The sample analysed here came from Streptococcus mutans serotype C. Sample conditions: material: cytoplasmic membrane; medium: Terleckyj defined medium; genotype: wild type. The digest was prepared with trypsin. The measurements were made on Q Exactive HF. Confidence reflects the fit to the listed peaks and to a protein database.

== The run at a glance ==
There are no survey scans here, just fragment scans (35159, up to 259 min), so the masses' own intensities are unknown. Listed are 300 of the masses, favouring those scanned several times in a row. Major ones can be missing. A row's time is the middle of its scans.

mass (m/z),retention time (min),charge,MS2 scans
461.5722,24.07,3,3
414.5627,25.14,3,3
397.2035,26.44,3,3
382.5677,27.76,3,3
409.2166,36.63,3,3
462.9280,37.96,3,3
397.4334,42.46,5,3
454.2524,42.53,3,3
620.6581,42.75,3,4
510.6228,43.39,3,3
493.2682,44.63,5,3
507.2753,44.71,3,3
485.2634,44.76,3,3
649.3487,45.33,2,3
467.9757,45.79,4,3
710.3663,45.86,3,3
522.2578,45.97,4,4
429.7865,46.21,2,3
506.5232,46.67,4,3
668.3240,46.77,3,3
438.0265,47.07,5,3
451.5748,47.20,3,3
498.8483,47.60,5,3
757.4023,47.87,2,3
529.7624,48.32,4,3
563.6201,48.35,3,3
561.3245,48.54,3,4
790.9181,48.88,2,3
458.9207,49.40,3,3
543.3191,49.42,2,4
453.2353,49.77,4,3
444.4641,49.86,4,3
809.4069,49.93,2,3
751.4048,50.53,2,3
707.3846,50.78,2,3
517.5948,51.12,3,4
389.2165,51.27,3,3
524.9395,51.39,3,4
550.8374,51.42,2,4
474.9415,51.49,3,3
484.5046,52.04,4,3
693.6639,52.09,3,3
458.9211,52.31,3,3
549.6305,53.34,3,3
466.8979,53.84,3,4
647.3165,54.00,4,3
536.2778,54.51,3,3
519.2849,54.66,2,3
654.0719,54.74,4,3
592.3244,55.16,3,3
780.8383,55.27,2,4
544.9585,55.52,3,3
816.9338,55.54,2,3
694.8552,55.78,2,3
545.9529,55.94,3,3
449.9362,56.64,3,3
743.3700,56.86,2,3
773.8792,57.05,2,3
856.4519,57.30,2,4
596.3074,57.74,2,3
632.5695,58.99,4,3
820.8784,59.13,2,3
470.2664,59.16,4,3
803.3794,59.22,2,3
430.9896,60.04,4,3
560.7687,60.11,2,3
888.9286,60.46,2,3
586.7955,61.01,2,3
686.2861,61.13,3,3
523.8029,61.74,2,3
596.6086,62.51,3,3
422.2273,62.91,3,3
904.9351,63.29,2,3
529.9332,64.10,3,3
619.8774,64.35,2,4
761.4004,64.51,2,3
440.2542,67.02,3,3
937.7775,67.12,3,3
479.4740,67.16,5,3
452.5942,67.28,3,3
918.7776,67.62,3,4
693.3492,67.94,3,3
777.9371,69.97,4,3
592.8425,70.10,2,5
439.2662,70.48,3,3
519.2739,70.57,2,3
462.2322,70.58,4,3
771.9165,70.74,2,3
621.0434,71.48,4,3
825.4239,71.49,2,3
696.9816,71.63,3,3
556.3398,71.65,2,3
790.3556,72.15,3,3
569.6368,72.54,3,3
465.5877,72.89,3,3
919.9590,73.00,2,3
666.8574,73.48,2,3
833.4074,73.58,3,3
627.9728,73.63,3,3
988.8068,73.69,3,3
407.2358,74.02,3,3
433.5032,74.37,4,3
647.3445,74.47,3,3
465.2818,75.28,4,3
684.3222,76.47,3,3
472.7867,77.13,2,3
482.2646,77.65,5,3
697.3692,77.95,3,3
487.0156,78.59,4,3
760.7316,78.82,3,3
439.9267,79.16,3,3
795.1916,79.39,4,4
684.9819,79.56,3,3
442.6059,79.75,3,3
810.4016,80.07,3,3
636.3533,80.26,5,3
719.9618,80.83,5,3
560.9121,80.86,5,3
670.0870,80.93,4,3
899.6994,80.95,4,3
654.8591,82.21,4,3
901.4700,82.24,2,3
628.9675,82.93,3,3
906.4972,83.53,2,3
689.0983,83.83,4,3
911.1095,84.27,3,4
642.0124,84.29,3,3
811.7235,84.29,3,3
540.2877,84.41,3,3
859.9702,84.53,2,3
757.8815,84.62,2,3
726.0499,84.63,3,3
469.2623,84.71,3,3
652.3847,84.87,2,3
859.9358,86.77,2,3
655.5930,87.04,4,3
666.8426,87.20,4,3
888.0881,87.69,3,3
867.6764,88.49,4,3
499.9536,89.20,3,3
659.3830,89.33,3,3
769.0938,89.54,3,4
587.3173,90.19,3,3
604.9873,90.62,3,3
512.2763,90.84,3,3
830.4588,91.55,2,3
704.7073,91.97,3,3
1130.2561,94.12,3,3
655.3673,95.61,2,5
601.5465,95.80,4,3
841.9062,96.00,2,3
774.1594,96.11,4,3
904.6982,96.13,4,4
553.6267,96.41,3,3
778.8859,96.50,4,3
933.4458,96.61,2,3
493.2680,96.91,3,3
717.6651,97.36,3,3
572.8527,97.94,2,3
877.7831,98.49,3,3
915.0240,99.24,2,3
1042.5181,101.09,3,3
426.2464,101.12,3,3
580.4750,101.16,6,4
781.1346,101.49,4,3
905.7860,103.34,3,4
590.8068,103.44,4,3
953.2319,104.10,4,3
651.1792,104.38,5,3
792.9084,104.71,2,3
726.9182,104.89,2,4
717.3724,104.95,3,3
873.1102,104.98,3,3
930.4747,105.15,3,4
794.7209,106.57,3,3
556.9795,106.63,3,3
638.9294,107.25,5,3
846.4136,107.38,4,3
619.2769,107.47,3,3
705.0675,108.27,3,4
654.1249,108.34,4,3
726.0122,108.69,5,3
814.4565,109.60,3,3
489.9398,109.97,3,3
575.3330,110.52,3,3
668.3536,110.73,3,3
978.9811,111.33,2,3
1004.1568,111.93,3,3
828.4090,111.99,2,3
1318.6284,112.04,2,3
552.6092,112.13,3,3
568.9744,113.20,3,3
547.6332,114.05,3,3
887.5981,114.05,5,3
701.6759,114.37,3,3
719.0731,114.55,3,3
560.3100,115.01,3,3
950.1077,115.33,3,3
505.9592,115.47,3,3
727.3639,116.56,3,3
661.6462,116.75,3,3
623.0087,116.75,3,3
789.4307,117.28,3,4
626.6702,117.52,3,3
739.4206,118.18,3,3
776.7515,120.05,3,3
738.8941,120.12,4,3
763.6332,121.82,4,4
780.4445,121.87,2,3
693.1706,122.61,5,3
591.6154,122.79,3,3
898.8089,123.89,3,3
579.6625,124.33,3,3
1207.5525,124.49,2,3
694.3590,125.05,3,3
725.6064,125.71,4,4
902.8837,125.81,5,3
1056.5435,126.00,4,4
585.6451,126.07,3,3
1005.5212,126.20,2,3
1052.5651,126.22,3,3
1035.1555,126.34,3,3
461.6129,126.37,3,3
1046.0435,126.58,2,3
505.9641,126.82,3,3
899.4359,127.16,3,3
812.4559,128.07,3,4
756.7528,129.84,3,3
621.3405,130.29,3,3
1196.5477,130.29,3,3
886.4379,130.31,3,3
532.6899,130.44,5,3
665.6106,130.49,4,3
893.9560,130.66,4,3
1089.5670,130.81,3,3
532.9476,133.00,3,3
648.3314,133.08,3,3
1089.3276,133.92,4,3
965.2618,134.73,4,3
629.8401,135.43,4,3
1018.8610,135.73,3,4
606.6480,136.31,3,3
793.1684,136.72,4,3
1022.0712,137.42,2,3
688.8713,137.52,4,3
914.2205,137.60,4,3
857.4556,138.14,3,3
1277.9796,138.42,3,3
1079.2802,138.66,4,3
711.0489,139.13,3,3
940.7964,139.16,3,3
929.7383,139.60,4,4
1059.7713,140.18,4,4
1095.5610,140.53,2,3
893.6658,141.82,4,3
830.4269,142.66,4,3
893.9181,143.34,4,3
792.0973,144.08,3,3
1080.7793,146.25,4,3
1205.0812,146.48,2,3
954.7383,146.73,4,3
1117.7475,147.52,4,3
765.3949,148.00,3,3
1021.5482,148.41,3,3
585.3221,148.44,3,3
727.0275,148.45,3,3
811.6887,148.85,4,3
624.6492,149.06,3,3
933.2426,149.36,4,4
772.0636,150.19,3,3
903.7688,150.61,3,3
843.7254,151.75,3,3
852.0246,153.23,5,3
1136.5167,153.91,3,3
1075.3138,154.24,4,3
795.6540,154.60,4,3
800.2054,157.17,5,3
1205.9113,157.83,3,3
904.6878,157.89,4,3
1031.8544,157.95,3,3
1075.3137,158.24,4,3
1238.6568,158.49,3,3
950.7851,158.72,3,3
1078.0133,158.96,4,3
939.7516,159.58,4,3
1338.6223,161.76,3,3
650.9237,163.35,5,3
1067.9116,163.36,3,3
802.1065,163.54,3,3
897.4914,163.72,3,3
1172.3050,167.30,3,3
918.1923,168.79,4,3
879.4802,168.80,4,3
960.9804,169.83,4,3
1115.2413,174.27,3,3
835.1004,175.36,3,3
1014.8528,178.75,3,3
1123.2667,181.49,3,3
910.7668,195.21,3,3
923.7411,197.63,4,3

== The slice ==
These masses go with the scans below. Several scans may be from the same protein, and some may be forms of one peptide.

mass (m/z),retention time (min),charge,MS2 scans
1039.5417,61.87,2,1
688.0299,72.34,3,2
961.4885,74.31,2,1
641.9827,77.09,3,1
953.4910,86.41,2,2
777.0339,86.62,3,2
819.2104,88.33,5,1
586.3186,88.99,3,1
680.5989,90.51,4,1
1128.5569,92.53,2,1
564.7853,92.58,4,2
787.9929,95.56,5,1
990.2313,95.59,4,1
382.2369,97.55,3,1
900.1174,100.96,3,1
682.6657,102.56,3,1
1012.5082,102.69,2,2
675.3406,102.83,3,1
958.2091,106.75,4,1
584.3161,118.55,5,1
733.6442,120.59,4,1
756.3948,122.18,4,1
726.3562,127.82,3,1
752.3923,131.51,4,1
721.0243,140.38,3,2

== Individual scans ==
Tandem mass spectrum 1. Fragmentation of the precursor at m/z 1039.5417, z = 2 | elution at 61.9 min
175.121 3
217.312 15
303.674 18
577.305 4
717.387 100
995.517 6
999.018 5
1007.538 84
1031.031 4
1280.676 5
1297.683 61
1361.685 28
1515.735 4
Candidate: RLTQM(ox)GIYPAVDPLASSSR
Probability: 60%
Other possibilities: -
Source protein: ATP synthase subunit beta (atpD, P95789), if the peptide is right
Peak labels:
mz,ion
175.121,y1
717.387,y7
1007.538,p-CH4SO++
1031.031,p-NH3++
1297.683,b12-CH4SO
1361.685,b12

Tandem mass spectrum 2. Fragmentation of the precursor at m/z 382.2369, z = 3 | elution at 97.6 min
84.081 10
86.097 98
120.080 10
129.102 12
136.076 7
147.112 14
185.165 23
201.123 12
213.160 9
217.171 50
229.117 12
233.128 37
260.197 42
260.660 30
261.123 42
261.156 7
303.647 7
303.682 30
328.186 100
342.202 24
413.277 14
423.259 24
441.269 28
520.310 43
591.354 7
Candidate: VIDLLAPYLK
Probability: 99%
Other possibilities: -
Source protein: ATP synthase subunit beta (atpD, P95789)
Peak labels:
mz,ion
84.081,immonium K-NH3
86.097,immonium L/I
129.102,y1-H2O
136.076,immonium Y
147.112,y1
185.165,a2
201.123,internal ID-CO
213.160,b2
229.117,internal ID
233.128,internal PY-CO
260.197,y2
260.660,y4++
261.123,internal PY
328.186,b3
342.202,internal IDL
413.277,a4
423.259,y3
441.269,b4
520.310,y4
591.354,y5

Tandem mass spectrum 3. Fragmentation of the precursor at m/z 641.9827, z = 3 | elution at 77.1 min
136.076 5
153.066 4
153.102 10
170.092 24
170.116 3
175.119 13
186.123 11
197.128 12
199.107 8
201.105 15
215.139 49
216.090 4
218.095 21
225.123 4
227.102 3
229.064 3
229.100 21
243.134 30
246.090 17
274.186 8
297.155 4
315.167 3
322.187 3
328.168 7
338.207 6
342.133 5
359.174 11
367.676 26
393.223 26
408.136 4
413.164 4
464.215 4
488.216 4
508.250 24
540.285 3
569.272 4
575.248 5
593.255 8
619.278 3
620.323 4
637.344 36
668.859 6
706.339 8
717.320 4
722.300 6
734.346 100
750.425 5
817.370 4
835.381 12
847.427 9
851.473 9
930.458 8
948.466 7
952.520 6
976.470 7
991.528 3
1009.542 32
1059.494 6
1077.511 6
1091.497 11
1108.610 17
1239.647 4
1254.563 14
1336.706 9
Candidate: EILEGKYDELPEDAFR
Probability: 99%
Other possibilities: -
Source protein: ATP synthase subunit beta (atpD, P95789)
Peak labels:
mz,ion
136.076,immonium Y
175.119,y1
186.123,internal GK
199.107,internal PE-CO
215.139,a2
225.123,b2-H2O
227.102,internal PE
243.134,b2
297.155,internal EGK-H2O
315.167,internal EGK
322.187,y2
338.207,b3-H2O
367.676,y6++
393.223,y3
408.136,internal YDE
413.164,internal PEDA
464.215,internal GKYD
508.250,y4
619.278,y5-H2O
717.320,y6-NH3
734.346,y6
847.427,y7
930.458,b8-H2O
948.466,b8
976.470,y8
1059.494,b9-H2O
1077.511,b9
1091.497,y9
1254.563,y10
Another precursor seems to contribute: NMIEVPMVGTTIPHEVR/3 at m/z 641.67, with b2 246.090, y2 274.186, b3 359.174, b4 488.216, y4 540.285, y5 637.344, y6 750.425, y7 851.473, y8 952.520, y9 1009.542, y10 1108.610, y11 1239.647, y12 1336.706

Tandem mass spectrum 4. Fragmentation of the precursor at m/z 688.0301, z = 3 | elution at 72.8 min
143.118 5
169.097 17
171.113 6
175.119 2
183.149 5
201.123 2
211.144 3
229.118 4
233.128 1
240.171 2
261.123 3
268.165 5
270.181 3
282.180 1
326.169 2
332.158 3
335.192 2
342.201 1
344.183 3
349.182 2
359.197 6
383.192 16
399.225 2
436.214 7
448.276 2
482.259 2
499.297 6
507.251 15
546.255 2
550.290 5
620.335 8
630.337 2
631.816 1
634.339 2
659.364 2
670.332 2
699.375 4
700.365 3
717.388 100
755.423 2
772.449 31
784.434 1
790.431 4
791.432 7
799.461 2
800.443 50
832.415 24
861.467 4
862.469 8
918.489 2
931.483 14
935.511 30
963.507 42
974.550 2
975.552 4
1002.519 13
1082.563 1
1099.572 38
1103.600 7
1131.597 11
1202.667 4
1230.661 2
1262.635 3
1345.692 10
Candidate: RLTQMGIYPAVDPLASSSR
Probability: 99%
Other possibilities: -
Source protein: ATP synthase subunit beta (atpD, P95789)
Peak labels:
mz,ion
169.097,internal PA
175.119,y1
183.149,internal PL-CO
211.144,internal PL
233.128,internal YP-CO
261.123,internal YP
268.165,internal PAV
282.180,internal PLA
326.169,internal DPL
332.158,y3-NH3
344.183,b6++
349.182,y3
359.197,y7++
383.192,internal PAVD
436.214,y4
482.259,b8++
499.297,b4
507.251,y5
550.290,y11++
620.335,y6
630.337,b5
631.816,y12++
670.332,b6-NH3
699.375,y7-H2O
700.365,y7-NH3
717.388,y7
772.449,a7
800.443,b7
832.415,y8
931.483,y9
935.511,a8
963.507,b8
1002.519,y10
1099.572,y11
1103.600,a10
1131.597,b10
1230.661,b11
1262.635,y12
1345.692,b12
Another precursor seems to contribute: AVVELAGVADITSK/2 at m/z 686.89, with b2 171.113, b3 270.181, y3 335.192, b4 399.225, y4 448.276, y6 634.339, y8 790.431, y9 861.467, y10 974.550, y12 1202.667

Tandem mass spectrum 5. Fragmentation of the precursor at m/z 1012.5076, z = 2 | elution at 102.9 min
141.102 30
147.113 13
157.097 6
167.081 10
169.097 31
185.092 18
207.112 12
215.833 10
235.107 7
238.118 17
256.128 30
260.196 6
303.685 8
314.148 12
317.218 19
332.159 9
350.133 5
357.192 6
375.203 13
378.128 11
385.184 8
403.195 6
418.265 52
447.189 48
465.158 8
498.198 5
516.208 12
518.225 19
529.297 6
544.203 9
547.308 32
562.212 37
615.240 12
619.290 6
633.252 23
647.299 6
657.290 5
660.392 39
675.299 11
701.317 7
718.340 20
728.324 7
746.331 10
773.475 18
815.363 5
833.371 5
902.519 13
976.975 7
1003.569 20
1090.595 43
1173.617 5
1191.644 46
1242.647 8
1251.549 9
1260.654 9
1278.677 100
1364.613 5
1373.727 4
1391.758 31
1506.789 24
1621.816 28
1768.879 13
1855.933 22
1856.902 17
Candidate: APSFDDLSTSTEILETGIK
Probability: 99%
Other possibilities: -
Source protein: ATP synthase subunit beta (atpD, P95789)
Peak labels:
mz,ion
141.102,a2
147.113,y1
157.097,internal PS-CO
167.081,internal PS-H2O
169.097,b2
185.092,internal PS
207.112,internal SF-CO
235.107,internal SF
238.118,b3-H2O
256.128,b3
260.196,y2
314.148,internal PSF-H2O
317.218,y3
332.159,internal PSF
350.133,internal SFD
375.203,a4
378.128,internal FDD
385.184,b4-H2O
403.195,b4
418.265,y4
447.189,internal PSFD
465.158,internal SFDD
518.225,b5
529.297,y5-H2O
547.308,y5
562.212,internal PSFDD
615.240,b6-H2O
633.252,b6
660.392,y6
675.299,internal PSFDDL
718.340,a7
728.324,b7-H2O
746.331,b7
773.475,y7
815.363,b8-H2O
833.371,b8
902.519,y8
1003.569,y9
1090.595,y10
1191.644,y11
1260.654,y12-H2O
1278.677,y12
1364.613,b13
1391.758,y13
1506.789,y14
1621.816,y15
1768.879,y16

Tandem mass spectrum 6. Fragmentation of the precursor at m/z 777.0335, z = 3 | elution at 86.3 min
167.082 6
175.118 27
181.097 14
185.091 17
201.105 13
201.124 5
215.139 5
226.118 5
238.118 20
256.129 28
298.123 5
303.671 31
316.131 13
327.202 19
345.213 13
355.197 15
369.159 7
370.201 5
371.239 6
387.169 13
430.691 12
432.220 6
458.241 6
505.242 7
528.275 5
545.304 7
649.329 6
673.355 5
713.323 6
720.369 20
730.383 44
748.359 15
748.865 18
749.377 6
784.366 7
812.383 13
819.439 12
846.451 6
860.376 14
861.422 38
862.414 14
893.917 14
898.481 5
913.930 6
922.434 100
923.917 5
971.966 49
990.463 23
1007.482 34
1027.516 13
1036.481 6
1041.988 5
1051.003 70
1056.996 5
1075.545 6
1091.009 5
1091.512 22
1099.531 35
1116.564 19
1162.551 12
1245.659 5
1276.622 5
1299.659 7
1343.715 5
Candidate: no reliable match

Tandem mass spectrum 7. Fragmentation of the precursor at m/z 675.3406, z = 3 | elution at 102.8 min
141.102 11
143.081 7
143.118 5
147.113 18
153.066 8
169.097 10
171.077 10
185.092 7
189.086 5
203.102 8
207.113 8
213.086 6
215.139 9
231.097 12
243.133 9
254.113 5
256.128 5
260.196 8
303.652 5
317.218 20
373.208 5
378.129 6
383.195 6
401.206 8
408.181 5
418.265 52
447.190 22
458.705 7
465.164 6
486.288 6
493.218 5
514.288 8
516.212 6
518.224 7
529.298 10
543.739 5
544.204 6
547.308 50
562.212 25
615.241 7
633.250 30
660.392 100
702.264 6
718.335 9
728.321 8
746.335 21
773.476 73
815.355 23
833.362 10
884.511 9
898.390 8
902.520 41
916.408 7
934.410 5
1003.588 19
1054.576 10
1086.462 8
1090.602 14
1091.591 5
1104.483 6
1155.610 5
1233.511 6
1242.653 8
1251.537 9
The same neutral mass as scan 5, in a different charge state and at about the same time. The peaks in common include scan 5's y2, y3, y4, y5, y6, y7, y8 and y10.
Candidate: APSFDDLSTSTEILETGIK
Probability: 99%
Other possibilities: -
Source protein: ATP synthase subunit beta (atpD, P95789)
Peak labels:
mz,ion
141.102,a2
147.113,y1
169.097,b2
171.077,internal ST-H2O
185.092,internal PS
189.086,internal ST
203.102,internal TE-CO
213.086,internal TE-H2O
215.139,internal EI-CO
231.097,internal TE
243.133,internal EI
256.128,b3
260.196,y2
317.218,y3
378.129,internal FDD
401.206,internal LETG
418.265,y4
447.190,internal PSFD
465.164,internal SFDD
518.224,b5
529.298,y5-H2O
547.308,y5
562.212,internal PSFDD
615.241,b6-H2O
633.250,b6
660.392,y6
728.321,b7-H2O
746.335,b7
773.476,y7
815.355,b8-H2O
833.362,b8
884.511,y8-H2O
902.520,y8
916.408,b9-H2O
934.410,b9
1090.602,y10
1104.483,b11-H2O
1251.537,b12

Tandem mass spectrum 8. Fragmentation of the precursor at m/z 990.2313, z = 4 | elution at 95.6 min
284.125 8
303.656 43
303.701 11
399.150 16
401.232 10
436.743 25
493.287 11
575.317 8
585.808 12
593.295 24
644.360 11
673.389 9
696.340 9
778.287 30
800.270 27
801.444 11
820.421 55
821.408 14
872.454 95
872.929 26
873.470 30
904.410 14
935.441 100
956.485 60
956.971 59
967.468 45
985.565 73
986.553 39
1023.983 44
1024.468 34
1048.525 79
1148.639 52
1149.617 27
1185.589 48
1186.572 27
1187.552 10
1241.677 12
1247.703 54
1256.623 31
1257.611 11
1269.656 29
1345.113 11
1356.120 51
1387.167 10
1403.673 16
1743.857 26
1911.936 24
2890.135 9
Candidate: KGSVTSIQAIYVPADDYTDPAPATAFAHLDSTTNLER, carrying a sodium ion in place of a proton (+21.982 Da) at an undetermined site
Probability: 40%
Other possibilities: -
Source protein: ATP synthase subunit beta (atpD, P95789), if the peptide is right
Peak labels:
mz,ion
284.125,internal DPA
401.232,b8++
436.743,b9++
493.287,b10++
593.295,y10++
673.389,b7
801.444,b8
820.421,y7
904.410,y25+++
935.441,y8
956.485,y18++
985.565,b10
1023.983,b19++
1048.525,y9
1148.639,b11
1185.589,y10
1247.703,b12
1256.623,y11
1356.120,y25++
1387.167,b27++
1403.673,y12
1743.857,y16
1911.936,y18

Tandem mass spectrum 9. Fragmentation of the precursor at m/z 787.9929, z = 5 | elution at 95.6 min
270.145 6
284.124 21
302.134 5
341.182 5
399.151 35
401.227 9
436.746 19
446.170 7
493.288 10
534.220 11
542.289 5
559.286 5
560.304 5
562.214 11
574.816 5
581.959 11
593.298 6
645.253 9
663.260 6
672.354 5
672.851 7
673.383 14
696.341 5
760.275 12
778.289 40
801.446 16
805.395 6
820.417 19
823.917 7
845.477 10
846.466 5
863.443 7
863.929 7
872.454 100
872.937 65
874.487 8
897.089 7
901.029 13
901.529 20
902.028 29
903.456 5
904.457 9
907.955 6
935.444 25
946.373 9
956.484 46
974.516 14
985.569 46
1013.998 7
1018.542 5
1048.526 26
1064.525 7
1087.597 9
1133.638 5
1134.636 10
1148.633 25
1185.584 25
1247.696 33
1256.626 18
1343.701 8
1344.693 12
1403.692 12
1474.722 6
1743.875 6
Candidate: KGSVTSIQAIYVPADDYTDPAPATAFAHLDSTTNLER
Probability: 99%
Other possibilities: -
Source protein: ATP synthase subunit beta (atpD, P95789)
Peak labels:
mz,ion
270.145,internal PAT
284.124,internal PAD
341.182,internal APAT
399.151,internal PADD
401.227,b8++
436.746,b9++
493.288,b10++
542.289,b6-H2O
559.286,internal PATAFA
560.304,b6
562.214,internal PADDY
574.816,b11++
581.959,y16+++
593.298,y10++
663.260,internal PADDYT
673.383,b7
801.446,b8
820.417,y7
823.917,y15++
863.443,y16-H2O++
863.929,y16-NH3++
897.089,y25+++
907.955,y17++
935.444,y8
956.484,y18++
985.569,b10
1013.998,y19++
1048.526,y9
1064.525,y20++
1148.633,b11
1185.584,y10
1247.696,b12
1256.626,y11
1403.692,y12
1474.722,y13
1743.875,y16

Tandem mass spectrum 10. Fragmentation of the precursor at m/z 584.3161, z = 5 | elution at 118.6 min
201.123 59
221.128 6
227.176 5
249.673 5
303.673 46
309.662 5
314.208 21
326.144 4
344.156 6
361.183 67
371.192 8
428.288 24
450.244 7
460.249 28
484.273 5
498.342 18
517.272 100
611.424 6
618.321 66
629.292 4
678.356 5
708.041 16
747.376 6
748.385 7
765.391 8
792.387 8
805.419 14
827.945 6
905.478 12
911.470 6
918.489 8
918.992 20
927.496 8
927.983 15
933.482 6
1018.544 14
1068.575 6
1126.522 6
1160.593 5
Candidate: TVLIQELIHNIAQEHGGISVFTGVGER
Probability: 90%
Other possibilities: -
Source protein: ATP synthase subunit beta (atpD, P95789)
Peak labels:
mz,ion
201.123,b2
227.176,internal LI
309.662,y6++
314.208,b3
344.156,y3-NH3
361.183,y3
371.192,internal IQE
460.249,y4
484.273,internal LIQE
517.272,y5
618.321,y6
747.376,y7-H2O
765.391,y7
918.489,b17-H2O++
918.992,b17-NH3++
927.496,b17++
933.482,y9-H2O
1018.544,b19-H2O++
1068.575,b20-NH3++

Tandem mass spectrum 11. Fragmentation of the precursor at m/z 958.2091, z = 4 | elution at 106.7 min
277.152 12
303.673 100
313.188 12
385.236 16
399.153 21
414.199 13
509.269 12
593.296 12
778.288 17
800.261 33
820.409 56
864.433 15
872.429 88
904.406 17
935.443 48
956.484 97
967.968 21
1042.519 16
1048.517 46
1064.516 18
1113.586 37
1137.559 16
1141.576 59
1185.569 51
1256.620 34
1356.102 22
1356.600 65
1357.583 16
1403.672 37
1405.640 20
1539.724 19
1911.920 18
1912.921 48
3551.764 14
Candidate: GSVTSIQAIYVPADDYTDPAPATAFAHLDSTTNLER, carrying a sodium ion in place of a proton (+21.982 Da) at an undetermined site
Probability: 40%
Other possibilities: -
Source protein: ATP synthase subunit beta (atpD, P95789), if the peptide is right
Peak labels:
mz,ion
277.152,internal IY
313.188,internal IQA
414.199,b5-H2O
509.269,internal PAPATA
593.296,y10++
820.409,y7
872.429,y16++
904.406,y25+++
935.443,y8
956.484,y18++
1048.517,y9
1064.516,y20++
1185.569,y10
1256.620,y11
1356.102,y25++
1356.600,y25++ isotope
1403.672,y12
1405.640,y26++
1539.724,b15
1911.920,y18

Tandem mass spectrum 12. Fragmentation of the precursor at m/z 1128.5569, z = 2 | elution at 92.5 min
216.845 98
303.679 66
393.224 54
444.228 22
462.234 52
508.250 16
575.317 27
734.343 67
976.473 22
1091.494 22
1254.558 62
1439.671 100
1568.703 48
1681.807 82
Against scan 3, this peptide measures about 332.17 Da heavier. The peaks in common include that scan's y3, y4, y6, y8, y9 and y10. Moved by the same mass: that scan's b2 to 575.317 (b5 here).
Candidate: GFKEILEGKYDELPEDAFR
Probability: 90%
Other possibilities: -
Source protein: ATP synthase subunit beta (atpD, P95789)
Peak labels:
mz,ion
393.224,y3
444.228,b4-H2O
462.234,b4
508.250,y4
575.317,b5
734.343,y6
976.473,y8
1091.494,y9
1254.558,y10
1439.671,y12
1568.703,y13
1681.807,y14

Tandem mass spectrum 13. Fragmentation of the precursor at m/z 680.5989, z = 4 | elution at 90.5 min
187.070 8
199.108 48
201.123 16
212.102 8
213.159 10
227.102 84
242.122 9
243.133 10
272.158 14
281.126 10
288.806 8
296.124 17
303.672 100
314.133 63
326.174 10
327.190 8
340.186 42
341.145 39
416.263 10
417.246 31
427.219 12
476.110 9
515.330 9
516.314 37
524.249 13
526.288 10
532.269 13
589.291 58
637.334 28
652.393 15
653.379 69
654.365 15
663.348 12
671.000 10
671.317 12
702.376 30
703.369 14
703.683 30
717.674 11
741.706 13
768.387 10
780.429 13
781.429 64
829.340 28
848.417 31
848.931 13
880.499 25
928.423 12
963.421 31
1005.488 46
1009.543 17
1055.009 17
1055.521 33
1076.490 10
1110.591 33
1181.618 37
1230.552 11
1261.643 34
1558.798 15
Candidate: ALSPEIVGQEHYDVATEVQHVLQ(deam)R
Probability: 90%
Other possibilities: ALSPEIVGQEHYDVATEVQ(deam)HVLQR 5%
Too few site-determining ions to place the modification firmly.
Source protein: ATP synthase subunit beta (atpD, P95789)
Peak labels (top candidate):
mz,ion
272.158,b3
296.124,internal SPE-H2O
314.133,internal SPE
327.190,y5++
340.186,internal PEI
417.246,y3
427.219,internal LSPE
516.314,y4
653.379,y5
703.683,y18+++
768.387,b21+++
781.429,y6
848.417,y14++
880.499,y7
1005.488,y17++
1009.543,y8
1055.009,y18++
1110.591,y9
1181.618,y10
1558.798,y13

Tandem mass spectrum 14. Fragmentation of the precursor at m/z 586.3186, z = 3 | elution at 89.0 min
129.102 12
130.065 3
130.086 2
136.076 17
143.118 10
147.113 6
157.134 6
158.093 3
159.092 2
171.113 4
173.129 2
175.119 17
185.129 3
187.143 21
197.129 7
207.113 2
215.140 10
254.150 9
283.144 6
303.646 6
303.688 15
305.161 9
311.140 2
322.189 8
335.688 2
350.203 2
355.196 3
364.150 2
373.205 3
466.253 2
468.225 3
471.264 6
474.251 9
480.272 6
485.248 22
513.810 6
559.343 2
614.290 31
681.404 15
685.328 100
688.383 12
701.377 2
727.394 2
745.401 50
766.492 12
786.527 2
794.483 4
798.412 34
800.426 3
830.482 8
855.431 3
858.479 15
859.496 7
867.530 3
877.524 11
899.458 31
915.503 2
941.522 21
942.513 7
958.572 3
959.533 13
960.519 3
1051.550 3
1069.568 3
Candidate: M(ox)RVALTGLTIAEYFR
Probability: 99%
Other possibilities: -
Source protein: ATP synthase subunit beta (atpD, P95789)
Peak labels:
mz,ion
136.076,immonium Y
143.118,internal VA-CO
157.134,internal AL-CO
158.093,y1-NH3
171.113,internal VA
175.119,y1
185.129,internal AL
187.143,internal LT-CO
197.129,internal LT-H2O
215.140,internal LT
283.144,internal YF-CO
305.161,y2-NH3
311.140,internal YF
322.189,y2
335.688,b6-H2O++
364.150,internal AEY
373.205,b7++
468.225,y3-NH3
471.264,b9-H2O++
474.251,b4
480.272,b9++
485.248,y3
614.290,y4
681.404,b7-CH4SO
685.328,y5
688.383,b6
727.394,y13++
745.401,b7
794.483,b8-CH4SO
798.412,y6
858.479,b8
899.458,y7
941.522,b9-H2O
942.513,b9-NH3
959.533,b9
1051.550,y9-H2O
1069.568,y9

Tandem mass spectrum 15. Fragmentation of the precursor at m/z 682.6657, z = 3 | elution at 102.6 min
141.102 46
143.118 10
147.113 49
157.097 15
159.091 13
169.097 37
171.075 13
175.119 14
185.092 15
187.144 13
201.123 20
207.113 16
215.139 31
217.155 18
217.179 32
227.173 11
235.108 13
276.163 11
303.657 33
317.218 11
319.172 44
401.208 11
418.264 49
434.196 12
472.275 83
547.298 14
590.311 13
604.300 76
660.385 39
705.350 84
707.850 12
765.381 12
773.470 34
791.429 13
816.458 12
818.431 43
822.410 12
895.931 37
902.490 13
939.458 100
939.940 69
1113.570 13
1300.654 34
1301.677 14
Relative to scan 5, the neutral mass is about 21.97 Da heavier. Shared peaks include that scan's b2, y1, y3, y4, y5, y6 and y7. Shifted by that mass: that scan's y12 to 1300.654.
Candidate: APSFDDLSTSTEILETGIK with a sodium ion in place of a proton (+21.982 Da); the site is not settled
Probability: 90%
Other possibilities: -
Source protein: ATP synthase subunit beta (atpD, P95789)
Peak labels:
mz,ion
141.102,a2
147.113,y1
169.097,b2
201.123,y4-NH3++
317.218,y3
418.264,y4
547.298,y5
660.385,y6
773.470,y7
822.410,y15++
895.931,y16++
939.458,y17++
1300.654,y12

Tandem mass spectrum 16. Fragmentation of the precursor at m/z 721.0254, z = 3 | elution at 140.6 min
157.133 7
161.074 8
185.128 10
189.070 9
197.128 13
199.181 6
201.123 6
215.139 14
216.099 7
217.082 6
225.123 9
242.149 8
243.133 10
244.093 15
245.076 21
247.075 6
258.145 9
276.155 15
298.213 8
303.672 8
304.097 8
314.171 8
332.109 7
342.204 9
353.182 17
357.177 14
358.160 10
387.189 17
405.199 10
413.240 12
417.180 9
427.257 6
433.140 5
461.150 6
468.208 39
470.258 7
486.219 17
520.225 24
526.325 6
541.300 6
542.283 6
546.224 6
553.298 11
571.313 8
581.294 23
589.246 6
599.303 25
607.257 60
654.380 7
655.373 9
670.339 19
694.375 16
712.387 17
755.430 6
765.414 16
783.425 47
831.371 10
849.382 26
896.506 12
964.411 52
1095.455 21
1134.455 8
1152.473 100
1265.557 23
Candidate: ELQDIIAILGMDELSDEEK
Probability: 99%
Other possibilities: -
Source protein: ATP synthase subunit beta (atpD, P95789)
Peak labels:
mz,ion
157.133,internal IA-CO
161.074,internal GM-CO
185.128,internal IA
189.070,internal GM
201.123,internal LS
215.139,a2
216.099,internal QD-CO
217.082,internal DE-CO
225.123,b2-H2O
242.149,internal LQ
243.133,b2
244.093,internal QD
245.076,internal DE
247.075,internal MD
258.145,y2-H2O
276.155,y2
298.213,internal IIA
304.097,internal GMD
332.109,internal SDE
342.204,internal DII
353.182,b3-H2O
357.177,internal LQD
358.160,internal DEL
387.189,y3-H2O
405.199,y3
413.240,internal DIIA
417.180,internal LGMD
433.140,internal GMDE
461.150,internal SDEE
468.208,b4-H2O
470.258,internal LQDI
486.219,b4
520.225,y4
581.294,b5-H2O
589.246,y5-H2O
599.303,b5
607.257,y5
694.375,b6-H2O
712.387,b6
755.430,a7
765.414,b7-H2O
783.425,b7
831.371,y7-H2O
849.382,y7
896.506,b8
964.411,y8
1095.455,y9
1134.455,y10-H2O
1152.473,y10
1265.557,y11

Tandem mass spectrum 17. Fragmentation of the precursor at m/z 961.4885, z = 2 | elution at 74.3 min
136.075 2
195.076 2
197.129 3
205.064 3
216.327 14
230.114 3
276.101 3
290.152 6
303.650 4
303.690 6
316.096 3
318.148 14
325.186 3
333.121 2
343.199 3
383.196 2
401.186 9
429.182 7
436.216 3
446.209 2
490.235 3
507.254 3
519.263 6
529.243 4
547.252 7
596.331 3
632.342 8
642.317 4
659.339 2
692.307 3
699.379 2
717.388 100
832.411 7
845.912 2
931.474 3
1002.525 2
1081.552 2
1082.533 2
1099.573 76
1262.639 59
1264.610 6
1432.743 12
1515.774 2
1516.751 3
Relative to scan 4, the neutral mass is about 140.11 Da lighter. The peaks in common include that scan's y4, y5, y7, y8, y9, y10, y11 and y12. Shifted by that mass: scan 4's b5 to 490.235 (b4 here).
Candidate: LTQM(ox)GIYPAVDPLASSSR
Probability: 99%
Other possibilities: -
Source protein: ATP synthase subunit beta (atpD, P95789)
Peak labels:
mz,ion
136.075,immonium Y
197.129,b2-H2O
205.064,internal M(ox)G
230.114,internal TQ
276.101,internal QM(ox)
318.148,internal M(ox)GI
325.186,b3-H2O
333.121,internal QM(ox)G
343.199,b3
383.196,internal PAVD
436.216,y4
446.209,internal QM(ox)GI
490.235,b4
507.254,y5
519.263,a5
529.243,b5-H2O
547.252,b5
642.317,b6-H2O
699.379,y7-H2O
717.388,y7
832.411,y8
845.912,y16-NH3++
931.474,y9
1002.525,y10
1081.552,y11-H2O
1082.533,y11-NH3
1099.573,y11
1262.639,y12
1432.743,y14
1515.774,y15-CH4SO

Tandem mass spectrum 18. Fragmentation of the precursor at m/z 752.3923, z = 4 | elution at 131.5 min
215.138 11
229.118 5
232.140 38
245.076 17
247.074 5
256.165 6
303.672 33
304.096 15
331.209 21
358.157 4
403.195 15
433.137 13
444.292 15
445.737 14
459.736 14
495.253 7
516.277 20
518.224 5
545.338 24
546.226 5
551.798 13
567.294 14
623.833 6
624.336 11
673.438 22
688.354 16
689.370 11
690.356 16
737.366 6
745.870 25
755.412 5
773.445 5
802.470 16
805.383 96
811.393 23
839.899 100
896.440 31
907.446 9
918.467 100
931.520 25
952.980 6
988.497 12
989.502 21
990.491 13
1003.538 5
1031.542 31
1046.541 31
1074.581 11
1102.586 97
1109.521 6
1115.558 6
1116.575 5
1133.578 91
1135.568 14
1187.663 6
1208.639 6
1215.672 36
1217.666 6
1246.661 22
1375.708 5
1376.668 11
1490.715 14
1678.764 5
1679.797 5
Candidate: YRELQDIIAILGMDELSDEEKTLVGR
Probability: 99%
Other possibilities: -
Source protein: ATP synthase subunit beta (atpD, P95789)
Peak labels:
mz,ion
215.138,internal TL
229.118,internal DI
232.140,y2
245.076,internal DE
247.074,internal MD
304.096,internal GMD
331.209,y3
403.195,b6++
433.137,internal GMDE
444.292,y4
459.736,b7++
516.277,b8++
545.338,y5
551.798,b9++
567.294,y10++
623.833,y11++
673.438,y6
688.354,y12++
690.356,b5
745.870,y13++
802.470,y7
805.383,b6
811.393,y14++
839.899,y15++
896.440,y16++
918.467,b7
931.520,y8
952.980,y17++
988.497,y18++
1031.542,b8
1046.541,y9
1102.586,b9
1115.558,y10-H2O
1133.578,y10
1215.672,b10
1246.661,y11
1375.708,y12
1490.715,y13

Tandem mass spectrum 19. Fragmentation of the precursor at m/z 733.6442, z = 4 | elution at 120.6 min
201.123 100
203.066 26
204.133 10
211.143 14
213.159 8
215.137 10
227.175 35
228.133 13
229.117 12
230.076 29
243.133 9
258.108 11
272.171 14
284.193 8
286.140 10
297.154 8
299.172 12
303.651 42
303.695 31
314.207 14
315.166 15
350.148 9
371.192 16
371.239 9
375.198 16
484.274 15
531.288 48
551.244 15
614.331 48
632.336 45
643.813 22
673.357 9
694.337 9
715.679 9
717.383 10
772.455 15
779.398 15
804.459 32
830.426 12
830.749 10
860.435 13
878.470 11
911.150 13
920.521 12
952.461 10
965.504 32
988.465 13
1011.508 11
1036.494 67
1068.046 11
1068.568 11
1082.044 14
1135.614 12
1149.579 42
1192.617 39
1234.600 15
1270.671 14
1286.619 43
Candidate: TVLIQELIHNIAQEHGGISVFTGVGE(me)R
Probability: 40%
Other possibilities: -
Source protein: ATP synthase subunit beta (atpD, P95789), if the peptide is right
Peak labels:
mz,ion
201.123,b2
228.133,internal GGI
299.172,internal NIA
314.207,b3
315.166,internal GGIS
371.192,internal IQE
375.198,y3
484.274,internal LIQE
531.288,y5
614.331,y6-H2O
632.336,y6
779.398,y7
878.470,y8
911.150,y25+++
965.504,y9
1011.508,y19++
1068.046,y20++
1068.568,b20-NH3++
1135.614,y11
1192.617,y12
1270.671,b24-NH3++

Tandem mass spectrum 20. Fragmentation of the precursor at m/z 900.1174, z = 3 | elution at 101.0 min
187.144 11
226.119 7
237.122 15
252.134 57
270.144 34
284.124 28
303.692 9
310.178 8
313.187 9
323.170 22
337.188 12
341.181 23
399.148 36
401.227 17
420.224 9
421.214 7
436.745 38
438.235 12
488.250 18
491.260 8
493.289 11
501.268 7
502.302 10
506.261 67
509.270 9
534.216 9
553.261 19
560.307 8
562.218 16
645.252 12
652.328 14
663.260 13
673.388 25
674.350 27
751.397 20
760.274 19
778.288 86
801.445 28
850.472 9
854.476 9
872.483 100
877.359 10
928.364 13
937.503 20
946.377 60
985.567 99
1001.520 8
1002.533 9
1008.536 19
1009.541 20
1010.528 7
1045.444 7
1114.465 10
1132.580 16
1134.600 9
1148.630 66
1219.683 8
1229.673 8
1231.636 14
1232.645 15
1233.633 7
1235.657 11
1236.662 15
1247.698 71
Relative to scan 9, this peptide measures about 1237.60 Da lighter. Recurring here: that scan's b7, b8, b8++, b9++, b10, b10++, b11 and b12. Shifted by that mass: that scan's y13 to 237.122 (y2 here).
Candidate: KGSVTSIQAIYVPADDYTDPAPATAF
Probability: 90%
Other possibilities: -
Source protein: ATP synthase subunit beta (atpD, P95789)
Peak labels:
mz,ion
237.122,y2
252.134,internal PAT-H2O
270.144,internal PAT
284.124,internal PAD
313.187,internal IQA
337.188,internal PAPA
341.181,internal APAT
399.148,internal PADD
401.227,b8++
436.745,b9++
438.235,internal PAPAT
488.250,y5-H2O
493.289,b10++
506.261,y5
509.270,internal PAPATA
560.307,b6
562.218,internal PADDY
663.260,internal PADDYT
673.388,b7
674.350,y7
801.445,b8
854.476,b9-H2O
872.483,b9
985.567,b10
1148.630,b11
1247.698,b12

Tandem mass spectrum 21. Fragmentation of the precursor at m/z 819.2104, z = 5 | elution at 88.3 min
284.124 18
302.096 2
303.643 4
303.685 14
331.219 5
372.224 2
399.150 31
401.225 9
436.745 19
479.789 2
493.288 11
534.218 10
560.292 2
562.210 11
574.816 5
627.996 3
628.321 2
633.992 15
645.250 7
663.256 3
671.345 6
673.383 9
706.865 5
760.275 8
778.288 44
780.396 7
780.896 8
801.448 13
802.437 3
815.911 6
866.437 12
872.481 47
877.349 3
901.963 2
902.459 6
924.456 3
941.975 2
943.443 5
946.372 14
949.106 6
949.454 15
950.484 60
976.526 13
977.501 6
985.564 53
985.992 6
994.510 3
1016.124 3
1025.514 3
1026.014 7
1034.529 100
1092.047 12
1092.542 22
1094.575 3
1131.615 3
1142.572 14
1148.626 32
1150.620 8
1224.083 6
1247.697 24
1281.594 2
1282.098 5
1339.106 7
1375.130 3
Relative to scan 9, the neutral mass is about 156.09 Da heavier. The peaks in common include that scan's b8, b8++, b9++, b10, b10++, b11, b11++ and b12. Shifted by that mass, divided by the ion's charge: scan 9's y7 to 976.526 (y8 here), y10++ to 671.345 (y11++ here), y15++ to 901.963 (y16++ here), y16+++ to 633.992 (y17+++ here), y17++ to 985.992 (y18++ here).
Candidate: KGSVTSIQAIYVPADDYTDPAPATAFAHLDSTTNLERR
Probability: 99%
Other possibilities: -
Source protein: ATP synthase subunit beta (atpD, P95789)
Peak labels:
mz,ion
284.124,internal PAD
302.096,internal ADD
331.219,y2
372.224,b4
399.150,internal PADD
401.225,b8++
436.745,b9++
493.288,b10++
562.210,internal PADDY
574.816,b11++
633.992,y17+++
663.256,internal PADDYT
671.345,y11++
673.383,b7
706.865,y12++
780.396,y13++
780.896,y13++ isotope
801.448,b8
815.911,y14++
866.437,y15++
872.481,b9
901.963,y16++
941.975,y17-NH3++
949.106,y26+++
950.484,y17++
976.526,y8
977.501,y18-NH3++
985.564,b10
985.992,y18++
1025.514,y19-H2O++
1026.014,y19-NH3++
1034.529,y19++
1092.047,y20++
1092.542,y20++ isotope
1131.615,b11-NH3
1142.572,y21++
1148.626,b11
1224.083,y22++
1247.697,b12
1281.594,y23++
1282.098,y23++ isotope
1339.106,y24++

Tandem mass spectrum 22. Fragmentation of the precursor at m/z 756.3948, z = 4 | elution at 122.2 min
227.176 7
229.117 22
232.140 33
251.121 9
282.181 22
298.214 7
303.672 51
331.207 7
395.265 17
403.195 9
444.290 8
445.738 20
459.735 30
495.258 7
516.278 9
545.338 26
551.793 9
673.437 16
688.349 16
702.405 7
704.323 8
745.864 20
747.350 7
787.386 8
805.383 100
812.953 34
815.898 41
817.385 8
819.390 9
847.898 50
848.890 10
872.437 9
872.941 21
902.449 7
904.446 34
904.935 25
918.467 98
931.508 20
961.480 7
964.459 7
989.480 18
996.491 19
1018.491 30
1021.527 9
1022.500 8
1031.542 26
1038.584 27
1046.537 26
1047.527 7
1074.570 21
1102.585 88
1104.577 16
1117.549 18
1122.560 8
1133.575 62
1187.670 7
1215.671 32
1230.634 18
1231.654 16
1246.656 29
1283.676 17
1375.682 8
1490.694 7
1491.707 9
Against scan 18, the neutral mass is about 16.01 Da heavier. Shared peaks include that scan's y6, y8, y9, y10, y11, y12, y12++ and y13++. Shifted by that mass, divided by the ion's charge: that scan's y14++ to 819.390, y15++ to 847.898, y16++ to 904.446, y18++ to 996.491.
Candidate: YRELQDIIAILGM(ox)DELSDEEKTLVGR
Probability: 90%
Other possibilities: -
Source protein: ATP synthase subunit beta (atpD, P95789)
Peak labels:
mz,ion
227.176,internal II
229.117,internal DI
232.140,y2
298.214,internal IIA
331.207,y3
403.195,b6++
444.290,y4
459.735,b7++
516.278,b8++
545.338,y5
551.793,b9++
673.437,y6
688.349,y12++
745.864,y13++
787.386,b6-H2O
805.383,b6
815.898,b14-NH3++
819.390,y14++
847.898,y15++
872.437,y16-CH4SO++
904.446,y16++
918.467,b7
931.508,y8
996.491,y18++
1031.542,b8
1046.537,y9
1102.585,b9
1133.575,y10
1187.670,a10
1215.671,b10
1246.656,y11
1375.682,y12

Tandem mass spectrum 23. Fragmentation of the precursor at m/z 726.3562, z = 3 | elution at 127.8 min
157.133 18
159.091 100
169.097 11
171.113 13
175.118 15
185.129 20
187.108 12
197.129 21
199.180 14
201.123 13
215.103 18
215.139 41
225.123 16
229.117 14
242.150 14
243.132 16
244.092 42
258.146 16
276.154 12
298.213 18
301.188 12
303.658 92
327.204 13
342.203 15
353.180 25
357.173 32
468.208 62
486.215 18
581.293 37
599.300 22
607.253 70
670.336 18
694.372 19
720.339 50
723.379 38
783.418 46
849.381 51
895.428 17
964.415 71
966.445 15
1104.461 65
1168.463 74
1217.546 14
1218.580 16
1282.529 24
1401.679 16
Against scan 16, this peptide measures about 15.99 Da heavier. The peaks in common include scan 16's b2, b4, b5, b7, y2, y5, y7 and y8. Shifted by that mass: that scan's y10 to 1168.463.
Candidate: ELQDIIAILGM(ox)DELSDEEK
Probability: 99%
Other possibilities: -
Source protein: ATP synthase subunit beta (atpD, P95789)
Peak labels:
mz,ion
157.133,internal IA-CO
171.113,internal LG
185.129,internal IA
201.123,internal LS
215.139,a2
225.123,b2-H2O
229.117,internal DI
242.150,internal LQ
243.132,b2
244.092,internal QD
258.146,y2-H2O
276.154,y2
298.213,internal IIA
342.203,internal DII
353.180,b3-H2O
357.173,internal LQD
468.208,b4-H2O
486.215,b4
581.293,b5-H2O
599.300,b5
607.253,y5
694.372,b6-H2O
720.339,y6
783.418,b7
849.381,y7
895.428,y16-NH3++
964.415,y8
1104.461,y10-CH4SO
1168.463,y10
1217.546,y11-CH4SO

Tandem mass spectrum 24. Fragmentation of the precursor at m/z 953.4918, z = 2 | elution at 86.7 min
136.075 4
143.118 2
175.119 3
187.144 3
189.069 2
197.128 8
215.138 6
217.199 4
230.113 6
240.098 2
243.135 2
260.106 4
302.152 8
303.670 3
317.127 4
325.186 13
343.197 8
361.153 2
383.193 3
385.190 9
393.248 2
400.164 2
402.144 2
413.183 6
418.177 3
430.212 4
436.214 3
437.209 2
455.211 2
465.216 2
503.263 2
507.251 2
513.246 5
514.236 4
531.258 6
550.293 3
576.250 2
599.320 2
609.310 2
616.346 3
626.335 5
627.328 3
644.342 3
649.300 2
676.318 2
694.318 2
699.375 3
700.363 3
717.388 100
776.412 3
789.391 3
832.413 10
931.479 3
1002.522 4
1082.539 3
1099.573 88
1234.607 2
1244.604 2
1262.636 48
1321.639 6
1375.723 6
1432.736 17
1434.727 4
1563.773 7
Relative to scan 17, this peptide measures about 15.99 Da lighter. Recurring here: that scan's y5, y7, y8, y9, y10, y11, y12 and y14. Shifted by that mass: that scan's b5 to 531.258.
Candidate: LTQMGIYPAVDPLASSSR
Probability: 99%
Other possibilities: -
Source protein: ATP synthase subunit beta (atpD, P95789)
Peak labels:
mz,ion
136.075,immonium Y
175.119,y1
187.144,a2
189.069,internal MG
197.128,b2-H2O
215.138,b2
230.113,internal TQ
260.106,internal QM
302.152,internal MGI
317.127,internal QMG
325.186,b3-H2O
343.197,b3
361.153,internal TQM
383.193,internal PAVD
418.177,internal TQMG
430.212,internal QMGI
436.214,y4
465.216,internal MGIY
503.263,a5
507.251,y5
513.246,b5-H2O
514.236,b5-NH3
531.258,b5
550.293,y11++
616.346,a6
626.335,b6-H2O
644.342,b6
699.375,y7-H2O
700.363,y7-NH3
717.388,y7
789.391,b7-H2O
832.413,y8
931.479,y9
1002.522,y10
1082.539,y11-NH3
1099.573,y11
1262.636,y12
1375.723,y13
1432.736,y14
1563.773,y15

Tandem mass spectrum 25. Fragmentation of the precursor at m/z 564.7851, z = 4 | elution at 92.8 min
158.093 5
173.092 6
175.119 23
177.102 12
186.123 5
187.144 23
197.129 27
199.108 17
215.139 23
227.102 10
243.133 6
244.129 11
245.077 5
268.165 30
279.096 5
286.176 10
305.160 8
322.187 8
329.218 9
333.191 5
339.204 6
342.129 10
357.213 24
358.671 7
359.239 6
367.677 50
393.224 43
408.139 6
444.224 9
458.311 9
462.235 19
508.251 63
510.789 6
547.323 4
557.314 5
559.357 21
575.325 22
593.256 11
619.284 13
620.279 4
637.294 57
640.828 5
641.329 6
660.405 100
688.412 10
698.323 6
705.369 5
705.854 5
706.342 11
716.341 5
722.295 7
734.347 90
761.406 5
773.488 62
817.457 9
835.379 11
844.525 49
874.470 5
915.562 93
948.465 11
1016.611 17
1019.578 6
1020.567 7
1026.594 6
The same neutral mass as scan 12, at another charge and at about the same time. The peaks in common include scan 12's b4, b5, y3, y4 and y6.
Candidate: GFKEILEGKYDELPEDAFR
Probability: 99%
Other possibilities: -
Source protein: ATP synthase subunit beta (atpD, P95789)
Peak labels:
mz,ion
158.093,y1-NH3
175.119,y1
177.102,a2
186.123,internal GK
199.108,internal PE-CO
215.139,internal EI-CO
227.102,internal PE
243.133,internal EI
245.077,internal DE
279.096,internal YD
305.160,y2-NH3
322.187,y2
333.191,b3
342.129,internal PED
358.671,y6-H2O++
367.677,y6++
393.224,y3
408.139,internal YDE
444.224,b4-H2O
462.235,b4
508.251,y4
547.323,a5
557.314,b5-H2O
575.325,b5
619.284,y5-H2O
637.294,y5
640.828,b11++
641.329,b11++ isotope
716.341,y6-H2O
734.347,y6
874.470,b8

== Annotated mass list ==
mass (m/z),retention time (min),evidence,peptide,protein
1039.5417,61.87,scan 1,RLTQM(ox)GIYPAVDPLASSSR (uncertain),"atpD, if the peptide is right"
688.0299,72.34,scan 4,RLTQMGIYPAVDPLASSSR,atpD
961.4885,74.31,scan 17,LTQM(ox)GIYPAVDPLASSSR,atpD
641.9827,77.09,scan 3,EILEGKYDELPEDAFR,atpD
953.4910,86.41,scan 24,LTQMGIYPAVDPLASSSR,atpD
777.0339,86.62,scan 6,unassigned,-
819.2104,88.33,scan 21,KGSVTSIQAIYVPADDYTDPAPATAFAHLDSTTNLERR,atpD
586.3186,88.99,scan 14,M(ox)RVALTGLTIAEYFR,atpD
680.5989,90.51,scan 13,ALSPEIVGQEHYDVATEVQHVLQ(deam)R (site uncertain),atpD
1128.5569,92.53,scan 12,GFKEILEGKYDELPEDAFR,atpD
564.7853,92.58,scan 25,GFKEILEGKYDELPEDAFR,atpD
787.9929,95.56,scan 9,KGSVTSIQAIYVPADDYTDPAPATAFAHLDSTTNLER,atpD
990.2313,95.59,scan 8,"KGSVTSIQAIYVPADDYTDPAPATAFAHLDSTTNLER plus a sodium ion in place of a proton (+21.982 Da), site not determined (only a guess)","atpD, if the peptide is right"
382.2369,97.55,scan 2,VIDLLAPYLK,atpD
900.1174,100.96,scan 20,KGSVTSIQAIYVPADDYTDPAPATAF,atpD
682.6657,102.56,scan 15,APSFDDLSTSTEILETGIK with a sodium ion in place of a proton (+21.982 Da) (unlocalised),atpD
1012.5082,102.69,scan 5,APSFDDLSTSTEILETGIK,atpD
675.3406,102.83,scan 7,APSFDDLSTSTEILETGIK,atpD
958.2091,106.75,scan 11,"GSVTSIQAIYVPADDYTDPAPATAFAHLDSTTNLER plus a sodium ion in place of a proton (+21.982 Da), site not determined (only a guess)","atpD, if the peptide is right"
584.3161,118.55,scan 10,TVLIQELIHNIAQEHGGISVFTGVGER,atpD
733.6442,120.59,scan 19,TVLIQELIHNIAQEHGGISVFTGVGE(me)R (only a guess),"atpD, if the peptide is right"
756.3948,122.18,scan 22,YRELQDIIAILGM(ox)DELSDEEKTLVGR,atpD
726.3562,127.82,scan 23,ELQDIIAILGM(ox)DELSDEEK,atpD
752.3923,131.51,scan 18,YRELQDIIAILGMDELSDEEKTLVGR,atpD
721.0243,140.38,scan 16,ELQDIIAILGMDELSDEEK,atpD

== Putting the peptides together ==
- Scans 2, 3, 4, 5, 7, 9, 10, 12, 13, 14, 15, 16, 17, 18, 20, 21, 22, 23, 24 and 25: 14 peptides of ATP synthase subunit beta (atpD, P95789). These scans cover residues 119-147, 162-188, 223-237, 294-399 and 433-451 of its 468 residues. Scans 1, 8, 11 and 19 may belong here too.